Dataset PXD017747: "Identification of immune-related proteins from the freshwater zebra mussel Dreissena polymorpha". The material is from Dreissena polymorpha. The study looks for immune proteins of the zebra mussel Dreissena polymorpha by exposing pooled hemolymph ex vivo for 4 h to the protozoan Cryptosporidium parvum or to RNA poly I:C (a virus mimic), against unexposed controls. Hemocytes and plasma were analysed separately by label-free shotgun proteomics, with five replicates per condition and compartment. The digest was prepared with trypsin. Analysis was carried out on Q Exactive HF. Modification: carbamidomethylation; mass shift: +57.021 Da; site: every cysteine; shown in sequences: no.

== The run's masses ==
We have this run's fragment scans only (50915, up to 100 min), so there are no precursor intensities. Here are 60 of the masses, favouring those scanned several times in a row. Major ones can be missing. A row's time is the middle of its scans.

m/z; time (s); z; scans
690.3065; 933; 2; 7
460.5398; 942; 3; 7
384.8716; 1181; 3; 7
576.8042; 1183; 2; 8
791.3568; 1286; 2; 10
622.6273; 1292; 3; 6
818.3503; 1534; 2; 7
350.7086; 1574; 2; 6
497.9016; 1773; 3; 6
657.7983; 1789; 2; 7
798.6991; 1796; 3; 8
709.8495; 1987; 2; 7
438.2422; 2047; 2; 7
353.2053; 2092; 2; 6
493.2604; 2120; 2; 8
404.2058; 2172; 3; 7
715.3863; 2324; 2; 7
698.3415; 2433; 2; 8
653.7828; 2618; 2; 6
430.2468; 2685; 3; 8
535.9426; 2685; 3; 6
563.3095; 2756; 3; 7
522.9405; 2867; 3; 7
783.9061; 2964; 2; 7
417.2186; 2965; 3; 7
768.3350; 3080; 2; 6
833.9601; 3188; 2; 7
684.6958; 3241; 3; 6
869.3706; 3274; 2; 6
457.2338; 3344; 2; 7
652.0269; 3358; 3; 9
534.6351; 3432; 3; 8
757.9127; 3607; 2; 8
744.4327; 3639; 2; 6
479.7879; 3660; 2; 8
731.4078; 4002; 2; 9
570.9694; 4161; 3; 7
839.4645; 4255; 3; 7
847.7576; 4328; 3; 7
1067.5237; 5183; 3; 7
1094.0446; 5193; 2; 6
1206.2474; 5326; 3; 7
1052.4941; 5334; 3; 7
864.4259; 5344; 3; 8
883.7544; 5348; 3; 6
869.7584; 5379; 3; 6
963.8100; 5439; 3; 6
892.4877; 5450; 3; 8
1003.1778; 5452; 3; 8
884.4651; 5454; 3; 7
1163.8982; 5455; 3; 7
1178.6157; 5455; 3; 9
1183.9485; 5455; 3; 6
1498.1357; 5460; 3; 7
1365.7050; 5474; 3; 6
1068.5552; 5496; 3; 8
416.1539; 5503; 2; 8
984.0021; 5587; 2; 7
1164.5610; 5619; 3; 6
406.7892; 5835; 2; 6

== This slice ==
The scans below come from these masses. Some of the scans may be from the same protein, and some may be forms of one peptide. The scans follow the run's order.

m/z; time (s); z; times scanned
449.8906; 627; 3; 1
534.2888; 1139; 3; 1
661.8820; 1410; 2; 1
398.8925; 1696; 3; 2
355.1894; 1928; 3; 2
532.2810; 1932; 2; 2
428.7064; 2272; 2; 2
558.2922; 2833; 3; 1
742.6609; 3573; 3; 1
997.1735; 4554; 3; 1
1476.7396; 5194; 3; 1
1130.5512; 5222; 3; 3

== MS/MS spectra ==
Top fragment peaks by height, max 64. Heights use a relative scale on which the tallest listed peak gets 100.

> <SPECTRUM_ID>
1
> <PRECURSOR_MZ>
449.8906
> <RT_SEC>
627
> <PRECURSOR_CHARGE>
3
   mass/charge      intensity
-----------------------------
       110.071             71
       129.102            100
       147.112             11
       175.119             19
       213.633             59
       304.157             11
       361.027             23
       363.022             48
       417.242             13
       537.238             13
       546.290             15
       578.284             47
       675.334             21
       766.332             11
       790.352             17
Ions assigned: 675.334 is y_5; 175.119 is y_1; 790.352 is y_6; 546.290 is y_4; 417.242 is y_3; 304.157 is y_2
Best hit: KPGM[Oxidation]KDEELER - confident
Source protein: Transglutaminase-like domain-containing protein (DPMN_165243, A0A9D4EVQ6)

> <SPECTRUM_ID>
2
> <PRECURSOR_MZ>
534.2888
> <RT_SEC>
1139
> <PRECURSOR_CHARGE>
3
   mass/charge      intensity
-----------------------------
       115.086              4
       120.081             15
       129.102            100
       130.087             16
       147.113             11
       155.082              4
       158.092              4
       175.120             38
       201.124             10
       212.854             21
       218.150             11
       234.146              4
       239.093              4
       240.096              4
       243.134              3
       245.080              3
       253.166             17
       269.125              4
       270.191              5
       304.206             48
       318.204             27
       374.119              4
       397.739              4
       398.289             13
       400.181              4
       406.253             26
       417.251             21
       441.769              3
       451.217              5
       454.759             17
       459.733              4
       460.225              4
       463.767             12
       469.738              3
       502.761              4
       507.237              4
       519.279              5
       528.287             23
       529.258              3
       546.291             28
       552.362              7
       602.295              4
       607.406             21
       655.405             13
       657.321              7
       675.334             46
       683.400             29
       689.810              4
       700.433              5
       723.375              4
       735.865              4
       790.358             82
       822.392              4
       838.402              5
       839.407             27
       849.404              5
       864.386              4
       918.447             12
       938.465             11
Relative to scan 1, the neutral mass is about 253.19 Da heavier. Shared peaks include scan 1's y_1, y_3, y_4, y_5 and y_6.
Ions assigned: 790.358 is y_6; 675.334 is y_5; 175.120 is y_1; 683.400 is b_6; 546.291 is y_4; 406.253 is b_7 2+; 528.287 is b_9 2+; 417.251 is y_3; 253.166 is b_2-NH3; 454.759 is b_8-H2O 2+; 398.289 is b_3; 655.405 is a_6; 463.767 is b_8 2+; 918.447 is y_7; 552.362 is b_5; 657.321 is y_5-H2O; 270.191 is b_2; 451.217 is y_7-NH3 2+; 519.279 is b_9-H2O 2+; 459.733 is y_7 2+; 374.119 is int. DEE; 397.739 is b_7-NH3 2+; 158.092 is y_1-NH3; 155.082 is int. PG; 735.865 is y_12-NH3 2+; 602.295 is y_10 2+; 529.258 is y_4-NH3; 243.134 is int. EL
Best hit: LRKPGMKDEELER - confident
Source protein: Transglutaminase-like domain-containing protein (DPMN_165243, A0A9D4EVQ6)

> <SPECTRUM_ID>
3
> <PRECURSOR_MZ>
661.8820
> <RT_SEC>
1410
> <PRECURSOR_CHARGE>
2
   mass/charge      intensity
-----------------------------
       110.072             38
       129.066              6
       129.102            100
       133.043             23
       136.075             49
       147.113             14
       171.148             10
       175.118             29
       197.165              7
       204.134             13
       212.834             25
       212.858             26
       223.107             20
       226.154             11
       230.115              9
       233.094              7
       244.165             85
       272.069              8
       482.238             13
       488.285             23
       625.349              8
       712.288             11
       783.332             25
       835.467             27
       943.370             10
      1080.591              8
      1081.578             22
Ions assigned: 129.102 is y_1-H2O; 244.165 is y_2; 110.072 is imm H; 835.467 is b_7; 488.285 is y_4; 1081.578 is y_9; 147.113 is y_1; 226.154 is y_2-H2O; 625.349 is y_5
Best hit: KITQQVHPFPK - confident
Source protein: Transglutaminase-like domain-containing protein (DPMN_165243, A0A9D4EVQ6)

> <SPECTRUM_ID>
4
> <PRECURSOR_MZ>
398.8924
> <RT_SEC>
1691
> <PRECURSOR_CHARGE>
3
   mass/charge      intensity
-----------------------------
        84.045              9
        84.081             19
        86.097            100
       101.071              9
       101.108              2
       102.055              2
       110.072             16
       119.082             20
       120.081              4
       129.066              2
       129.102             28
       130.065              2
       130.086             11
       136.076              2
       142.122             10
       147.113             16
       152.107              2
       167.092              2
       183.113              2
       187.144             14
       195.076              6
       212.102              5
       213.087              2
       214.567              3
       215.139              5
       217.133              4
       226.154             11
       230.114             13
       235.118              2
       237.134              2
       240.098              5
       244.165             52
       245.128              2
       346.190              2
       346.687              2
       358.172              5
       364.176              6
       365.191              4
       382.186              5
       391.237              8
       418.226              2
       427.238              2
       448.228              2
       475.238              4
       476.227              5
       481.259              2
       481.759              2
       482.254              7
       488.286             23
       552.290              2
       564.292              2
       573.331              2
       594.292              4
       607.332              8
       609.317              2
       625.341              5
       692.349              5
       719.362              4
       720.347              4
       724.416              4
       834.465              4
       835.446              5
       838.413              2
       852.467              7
Against scan 3, this peptide measures about 128.09 Da lighter. Recurring here: that scan's y_1, y_2, y_4 and y_5.
Ions assigned: 86.097 is imm L/I; 244.165 is y_2; 129.102 is y_1-H2O; 488.286 is y_4; 84.081 is imm K-NH3; 110.072 is imm H; 147.113 is y_1; 187.144 is a_2; 230.114 is int. TQ; 226.154 is y_2-H2O; 130.086 is y_1-NH3; 101.071 is imm Q; 84.045 is imm Q-NH3; 391.237 is y_3; 852.467 is y_7; 482.254 is y_8-NH3 2+; 835.446 is y_7-NH3; 625.341 is y_5; 358.172 is int. TQQ; 215.139 is b_2; 382.186 is int. HPF; 212.102 is int. TQ-H2O; 120.081 is imm F; 217.133 is int. PF-CO; 365.191 is int. QVH; 724.416 is y_6; 237.134 is int. VH; 235.118 is int. HP; 418.226 is y_7-NH3 2+; 245.128 is int. PF; 101.108 is imm K; 481.259 is int. VHPF
Best hit: ITQQVHPFPK - confident
Source protein: Transglutaminase-like domain-containing protein (DPMN_165243, A0A9D4EVQ6)

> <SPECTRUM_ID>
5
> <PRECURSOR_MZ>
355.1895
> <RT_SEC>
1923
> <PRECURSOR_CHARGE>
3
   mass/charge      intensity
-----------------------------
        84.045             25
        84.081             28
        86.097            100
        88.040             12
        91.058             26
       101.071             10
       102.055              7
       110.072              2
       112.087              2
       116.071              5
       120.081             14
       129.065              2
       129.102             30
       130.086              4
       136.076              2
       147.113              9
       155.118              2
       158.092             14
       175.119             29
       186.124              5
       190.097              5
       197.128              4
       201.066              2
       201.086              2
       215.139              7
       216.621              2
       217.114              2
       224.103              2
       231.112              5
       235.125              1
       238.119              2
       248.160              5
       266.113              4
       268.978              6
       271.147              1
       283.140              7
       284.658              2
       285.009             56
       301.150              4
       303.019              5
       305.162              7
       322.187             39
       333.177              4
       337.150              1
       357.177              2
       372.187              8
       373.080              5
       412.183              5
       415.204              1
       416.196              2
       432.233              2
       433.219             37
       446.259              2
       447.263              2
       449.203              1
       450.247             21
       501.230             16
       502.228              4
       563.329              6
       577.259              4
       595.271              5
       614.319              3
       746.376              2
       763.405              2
Ions assigned: 86.097 is imm L/I; 322.187 is y_2; 433.219 is y_3-NH3; 175.119 is y_1; 84.081 is imm K-NH3; 84.045 is imm E-H2O; 450.247 is y_3; 501.230 is b_5; 120.081 is imm F; 158.092 is y_1-NH3; 88.040 is a_1; 101.071 is imm Q; 372.187 is b_4; 305.162 is y_2-NH3; 102.055 is imm E; 283.140 is b_3-H2O; 563.329 is y_4; 186.124 is int. GK; 301.150 is b_3; 614.319 is b_6; 217.114 is y_3-NH3 2+; 446.259 is y_7 2+; 432.233 is y_3-H2O; 112.087 is imm R-NH3; 201.086 is int. AE; 763.405 is y_6; 746.376 is y_6-NH3
Best hit: DGKAELQFR - confident
Source protein: Transglutaminase-like domain-containing protein (DPMN_165243, A0A9D4EVQ6)

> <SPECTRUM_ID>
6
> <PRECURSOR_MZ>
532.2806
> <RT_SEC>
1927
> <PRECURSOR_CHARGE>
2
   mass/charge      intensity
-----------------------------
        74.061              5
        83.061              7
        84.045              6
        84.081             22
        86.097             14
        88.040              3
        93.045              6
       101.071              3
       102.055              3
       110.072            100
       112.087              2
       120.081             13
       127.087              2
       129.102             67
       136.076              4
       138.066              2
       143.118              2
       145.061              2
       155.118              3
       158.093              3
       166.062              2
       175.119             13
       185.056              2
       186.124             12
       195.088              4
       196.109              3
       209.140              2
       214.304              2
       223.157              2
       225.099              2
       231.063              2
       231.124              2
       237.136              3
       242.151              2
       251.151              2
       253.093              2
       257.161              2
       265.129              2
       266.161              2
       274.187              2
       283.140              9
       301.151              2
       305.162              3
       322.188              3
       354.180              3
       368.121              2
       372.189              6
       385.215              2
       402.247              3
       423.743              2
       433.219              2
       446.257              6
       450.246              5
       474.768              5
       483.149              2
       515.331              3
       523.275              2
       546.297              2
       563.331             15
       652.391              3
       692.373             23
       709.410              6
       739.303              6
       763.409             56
Same neutral mass as scan 5, in a different charge state and at about the same time. Recurring here: scan 5's b_3, b_4, y_1, y_2, y_3, y_4, y_6 and y_7 2+.
Ions assigned: 763.409 is y_6; 692.373 is y_5; 84.081 is imm K-NH3; 563.331 is y_4; 86.097 is imm L/I; 120.081 is imm F; 175.119 is y_1; 283.140 is b_3-H2O; 372.189 is b_4; 446.257 is y_7 2+; 84.045 is imm E-H2O; 450.246 is y_3; 474.768 is y_8 2+; 354.180 is b_4-H2O; 101.071 is imm Q; 322.188 is y_2; 102.055 is imm E; 88.040 is a_1; 158.093 is y_1-NH3; 305.162 is y_2-NH3; 523.275 is parent-H2O 2+; 433.219 is y_3-NH3; 145.061 is a_2; 301.151 is b_3; 257.161 is int. GKA; 112.087 is imm R-NH3
Best hit: DGKAELQFR - confident
Source protein: Transglutaminase-like domain-containing protein (DPMN_165243, A0A9D4EVQ6)

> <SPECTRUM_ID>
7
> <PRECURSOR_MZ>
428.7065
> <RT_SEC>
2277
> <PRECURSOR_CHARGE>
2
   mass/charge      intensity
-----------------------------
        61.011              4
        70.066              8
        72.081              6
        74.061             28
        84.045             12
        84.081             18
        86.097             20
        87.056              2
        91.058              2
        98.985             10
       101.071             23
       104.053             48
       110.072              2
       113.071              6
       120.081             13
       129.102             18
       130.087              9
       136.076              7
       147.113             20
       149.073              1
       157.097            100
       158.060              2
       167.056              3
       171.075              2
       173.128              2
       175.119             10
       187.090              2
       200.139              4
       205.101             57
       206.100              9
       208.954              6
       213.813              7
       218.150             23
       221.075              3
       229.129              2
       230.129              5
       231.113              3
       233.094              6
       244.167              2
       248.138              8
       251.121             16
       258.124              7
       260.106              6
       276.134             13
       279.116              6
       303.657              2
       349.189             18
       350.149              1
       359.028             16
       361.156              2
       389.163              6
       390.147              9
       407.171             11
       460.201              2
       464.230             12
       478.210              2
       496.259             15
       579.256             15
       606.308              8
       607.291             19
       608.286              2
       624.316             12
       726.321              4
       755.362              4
Ions assigned: 205.101 is a_2; 104.053 is imm M; 74.061 is a_1; 218.150 is y_2; 101.071 is imm Q; 147.113 is y_1; 607.291 is y_5-NH3; 129.102 is y_1-H2O; 84.081 is imm K-NH3; 349.189 is y_3; 496.259 is y_4; 120.081 is imm F; 84.045 is imm Q-NH3; 624.316 is y_5; 130.087 is y_1-NH3; 233.094 is b_2; 200.139 is y_2-H2O; 755.362 is y_6; 361.156 is b_3; 478.210 is int. QFMA
Best hit: TMQFMAK - confident
Source protein: Transglutaminase-like domain-containing protein (DPMN_165243, A0A9D4EVQ6)

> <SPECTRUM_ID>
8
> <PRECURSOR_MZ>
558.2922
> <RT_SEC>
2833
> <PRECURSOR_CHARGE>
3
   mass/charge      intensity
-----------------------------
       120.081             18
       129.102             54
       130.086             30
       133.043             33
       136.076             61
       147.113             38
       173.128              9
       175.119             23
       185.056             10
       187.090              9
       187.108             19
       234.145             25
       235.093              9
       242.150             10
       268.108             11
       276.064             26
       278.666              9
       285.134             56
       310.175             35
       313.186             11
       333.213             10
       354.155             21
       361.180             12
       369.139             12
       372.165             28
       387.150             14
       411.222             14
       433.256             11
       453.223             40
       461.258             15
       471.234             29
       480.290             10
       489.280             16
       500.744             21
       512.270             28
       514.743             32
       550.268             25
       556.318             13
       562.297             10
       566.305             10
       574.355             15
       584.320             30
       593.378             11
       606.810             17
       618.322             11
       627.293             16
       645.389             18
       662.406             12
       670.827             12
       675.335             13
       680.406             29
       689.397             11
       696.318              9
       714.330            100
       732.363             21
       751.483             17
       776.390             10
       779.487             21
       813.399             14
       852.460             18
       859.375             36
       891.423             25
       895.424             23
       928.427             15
Ions assigned: 129.102 is y_1-H2O; 147.113 is y_1; 514.743 is b_9 2+; 130.086 is y_1-NH3; 891.423 is b_8; 234.145 is y_2; 550.268 is b_10 2+; 645.389 is y_6; 606.810 is b_11 2+; 461.258 is b_4; 574.355 is y_5; 675.335 is y_12 2+; 670.827 is b_12 2+; 433.256 is a_4; 313.186 is int. AIQ; 776.390 is b_7; 333.213 is y_3; 562.297 is b_5
Best hit: [Gln->pyro-Glu]-QVLHTVDDHAIQVSK - confident
Source protein: Transglutaminase-like domain-containing protein (DPMN_165243, A0A9D4EVQ6)
Probable second peptide in the scan: FHSVICDVSDTTYK, charge 3, m/z 557.93; its peaks: 285.134 is b_2; 310.175 is y_2; 372.165 is b_3; 411.222 is y_3; 471.234 is b_4; 512.270 is y_4; 584.320 is b_5; 714.330 is y_6; 813.399 is y_7; 859.375 is b_7; 928.427 is y_8

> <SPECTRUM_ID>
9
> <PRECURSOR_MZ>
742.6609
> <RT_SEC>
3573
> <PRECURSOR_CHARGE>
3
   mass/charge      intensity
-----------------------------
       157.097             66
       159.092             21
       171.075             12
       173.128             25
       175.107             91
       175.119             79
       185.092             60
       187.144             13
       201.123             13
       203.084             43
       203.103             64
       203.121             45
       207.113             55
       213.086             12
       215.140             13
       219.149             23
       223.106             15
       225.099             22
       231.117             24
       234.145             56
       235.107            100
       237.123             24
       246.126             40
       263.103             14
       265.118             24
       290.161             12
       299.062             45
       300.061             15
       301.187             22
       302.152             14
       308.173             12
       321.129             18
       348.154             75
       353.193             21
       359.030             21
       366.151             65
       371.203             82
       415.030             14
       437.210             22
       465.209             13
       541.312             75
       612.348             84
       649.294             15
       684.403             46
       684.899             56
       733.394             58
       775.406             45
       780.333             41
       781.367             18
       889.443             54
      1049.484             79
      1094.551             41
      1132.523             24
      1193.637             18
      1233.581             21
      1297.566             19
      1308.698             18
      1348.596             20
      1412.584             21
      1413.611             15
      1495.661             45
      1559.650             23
Ions assigned: 235.107 is int. YA; 175.107 is a_2; 612.348 is y_6; 371.203 is y_3; 1049.484 is y_9; 541.312 is y_5; 348.154 is b_3-H2O; 366.151 is int. YAM; 203.103 is b_2; 185.092 is b_2-H2O; 234.145 is y_2; 207.113 is int. YA-CO; 889.443 is y_8; 775.406 is y_7; 203.121 is int. MV-CO; 1495.661 is y_13-CH4SO; 203.084 is int. AM; 780.333 is y_13 2+; 231.117 is int. MV; 1132.523 is y_10-CH4SO; 237.123 is int. TY-CO; 265.118 is int. TY; 1559.650 is y_13; 225.099 is int. HS; 437.210 is b_4; 353.193 is y_3-H2O; 1412.584 is y_12; 1348.596 is y_12-CH4SO; 1297.566 is y_11; 649.294 is y_11 2+; 263.103 is int. FD; 302.152 is int. AMV; 308.173 is int. GLH
Best hit: TTYAMVFDTM[Oxidation]CNYAGLHSK - confident
Source protein: Transglutaminase-like domain-containing protein (DPMN_165243, A0A9D4EVQ6)

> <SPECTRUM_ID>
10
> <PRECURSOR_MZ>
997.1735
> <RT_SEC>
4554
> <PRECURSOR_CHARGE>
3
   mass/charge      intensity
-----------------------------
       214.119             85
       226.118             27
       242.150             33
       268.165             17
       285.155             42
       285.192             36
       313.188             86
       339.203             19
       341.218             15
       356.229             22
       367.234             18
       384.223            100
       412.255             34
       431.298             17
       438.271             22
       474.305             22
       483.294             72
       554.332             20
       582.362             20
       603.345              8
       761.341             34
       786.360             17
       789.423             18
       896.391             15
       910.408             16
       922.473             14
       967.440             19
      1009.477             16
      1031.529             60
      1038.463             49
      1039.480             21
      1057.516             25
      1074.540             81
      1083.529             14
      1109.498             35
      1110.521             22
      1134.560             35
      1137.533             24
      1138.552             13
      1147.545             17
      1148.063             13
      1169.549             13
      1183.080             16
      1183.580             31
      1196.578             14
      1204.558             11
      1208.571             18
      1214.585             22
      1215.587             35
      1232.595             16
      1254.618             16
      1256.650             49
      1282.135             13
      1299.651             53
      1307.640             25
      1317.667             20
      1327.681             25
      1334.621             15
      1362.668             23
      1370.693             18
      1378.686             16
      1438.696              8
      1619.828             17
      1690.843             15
Ions assigned: 384.223 is b_5; 313.188 is b_4; 214.119 is b_3; 1074.540 is y_9; 483.294 is b_6; 1299.651 is y_11; 285.192 is a_4; 242.150 is int. AAV; 1057.516 is y_9-NH3; 356.229 is a_5; 474.305 is y_4; 582.362 is b_7; 1370.693 is y_12; 789.423 is y_6; 1619.828 is b_16; 1378.686 is b_14; 1690.843 is b_17; 341.218 is int. AVAV; 1204.558 is y_21 2+; 603.345 is y_5
Best hit: AAAVAVVAGDEWTHLQAPQPGMWEGK[Carbamyl]VK - tentative
Source protein: Transglutaminase-like domain-containing protein (DPMN_165243, A0A9D4EVQ6), if the peptide is right

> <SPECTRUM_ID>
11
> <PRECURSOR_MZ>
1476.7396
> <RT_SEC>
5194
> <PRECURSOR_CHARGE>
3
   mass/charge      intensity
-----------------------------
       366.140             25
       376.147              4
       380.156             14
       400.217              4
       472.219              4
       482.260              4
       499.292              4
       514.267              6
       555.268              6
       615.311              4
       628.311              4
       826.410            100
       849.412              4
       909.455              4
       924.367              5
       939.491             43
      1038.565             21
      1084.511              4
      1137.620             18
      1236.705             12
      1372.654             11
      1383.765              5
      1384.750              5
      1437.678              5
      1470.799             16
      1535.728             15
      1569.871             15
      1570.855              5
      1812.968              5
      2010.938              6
Ions assigned: 826.410 is y_7; 939.491 is y_8; 1038.565 is y_9; 1137.620 is y_10; 1470.799 is y_13; 1569.871 is y_14; 1535.728 is b_14; 1236.705 is y_11; 1372.654 is b_13; 514.267 is y_4; 1383.765 is y_12; 1812.968 is y_17; 400.217 is int. TANL; 615.311 is y_5; 909.455 is b_9-H2O; 499.292 is b_5; 482.260 is b_5-NH3
Best hit: VTANLIDAESDKDYPDYVFTQTQGSVVSFVVVLPNTGFYK with an M+1 precursor - fairly confident
Source protein: Transglutaminase-like domain-containing protein (DPMN_165243, A0A9D4EVQ6)

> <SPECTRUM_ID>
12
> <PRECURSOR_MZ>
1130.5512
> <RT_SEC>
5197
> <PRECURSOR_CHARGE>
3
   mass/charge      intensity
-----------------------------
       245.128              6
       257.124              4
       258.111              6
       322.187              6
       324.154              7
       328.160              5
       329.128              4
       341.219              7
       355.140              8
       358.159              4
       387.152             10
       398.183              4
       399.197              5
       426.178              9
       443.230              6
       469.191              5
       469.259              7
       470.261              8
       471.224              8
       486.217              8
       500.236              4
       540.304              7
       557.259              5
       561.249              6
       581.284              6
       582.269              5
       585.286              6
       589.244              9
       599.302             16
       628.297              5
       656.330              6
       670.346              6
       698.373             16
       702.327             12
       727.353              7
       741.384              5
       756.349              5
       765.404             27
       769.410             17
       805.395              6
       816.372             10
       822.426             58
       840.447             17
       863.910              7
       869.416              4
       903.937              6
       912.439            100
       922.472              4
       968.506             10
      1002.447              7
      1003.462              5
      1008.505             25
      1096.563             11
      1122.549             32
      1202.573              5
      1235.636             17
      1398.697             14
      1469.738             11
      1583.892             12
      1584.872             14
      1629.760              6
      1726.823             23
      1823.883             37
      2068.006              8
Ions assigned: 912.439 is y_16 2+; 822.426 is y_8; 1823.883 is y_16; 1122.549 is y_10; 765.404 is y_7; 1008.505 is y_9; 1726.823 is y_15; 1235.636 is y_11; 769.410 is b_7; 840.447 is b_8; 599.302 is b_5; 698.373 is b_6; 1398.697 is y_12; 702.327 is int. PPCAYL; 1469.738 is y_13; 1096.563 is b_10; 387.152 is int. QEE; 968.506 is b_9; 426.178 is int. PPCA; 589.244 is int. PPCAY; 2068.006 is y_18; 471.224 is int. PEPF; 470.261 is b_4; 486.217 is int. VQEE; 341.219 is b_3; 469.259 is y_3; 324.154 is int. PEP; 863.910 is y_15 2+; 1629.760 is y_14; 245.128 is int. PF; 258.111 is int. QE; 322.187 is y_2; 805.395 is y_8-NH3; 399.197 is int. AAQQ; 1202.573 is y_21-H2O 2+; 328.160 is int. AQQ; 257.124 is int. QQ; 329.128 is int. PCA; 358.159 is int. EEV; 398.183 is int. WGPG
Best hit: IVQEEVAAQQPEPFPPCAYLNWGPGAAFFR - confident
Source protein: Transglutaminase-like domain-containing protein (DPMN_165243, A0A9D4EVQ6)

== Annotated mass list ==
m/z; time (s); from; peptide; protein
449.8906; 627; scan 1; KPGM[Oxidation]KDEELER; Transglutaminase-like domain-containing protein (A0A9D4EVQ6)
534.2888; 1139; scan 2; LRKPGMKDEELER; Transglutaminase-like domain-containing protein (A0A9D4EVQ6)
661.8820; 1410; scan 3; KITQQVHPFPK; Transglutaminase-like domain-containing protein (A0A9D4EVQ6)
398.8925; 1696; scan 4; ITQQVHPFPK; Transglutaminase-like domain-containing protein (A0A9D4EVQ6)
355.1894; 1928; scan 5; DGKAELQFR; Transglutaminase-like domain-containing protein (A0A9D4EVQ6)
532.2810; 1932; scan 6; DGKAELQFR; Transglutaminase-like domain-containing protein (A0A9D4EVQ6)
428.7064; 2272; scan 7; TMQFMAK; Transglutaminase-like domain-containing protein (A0A9D4EVQ6)
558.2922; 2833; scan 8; [Gln->pyro-Glu]-QVLHTVDDHAIQVSK; Transglutaminase-like domain-containing protein (A0A9D4EVQ6)
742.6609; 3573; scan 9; TTYAMVFDTM[Oxidation]CNYAGLHSK; Transglutaminase-like domain-containing protein (A0A9D4EVQ6)
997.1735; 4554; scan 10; AAAVAVVAGDEWTHLQAPQPGMWEGK[Carbamyl]VK (only a guess); Transglutaminase-like domain-containing protein (A0A9D4EVQ6), if the peptide is right
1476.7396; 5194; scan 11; VTANLIDAESDKDYPDYVFTQTQGSVVSFVVVLPNTGFYK with an M+1 precursor; Transglutaminase-like domain-containing protein (A0A9D4EVQ6)
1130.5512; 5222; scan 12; IVQEEVAAQQPEPFPPCAYLNWGPGAAFFR; Transglutaminase-like domain-containing protein (A0A9D4EVQ6)

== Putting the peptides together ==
- Scans 1, 2, 3, 4, 5, 6, 7, 8, 9, 11 and 12: 10 peptides of Transglutaminase-like domain-containing protein (DPMN_165243, A0A9D4EVQ6). These scans cover residues 405-417, 642-656, 719-737, 948-977, 993-1001, 1005-1011, 1130-1169 and 1196-1206 of its 1299 residues. Scan 10 may belong here too.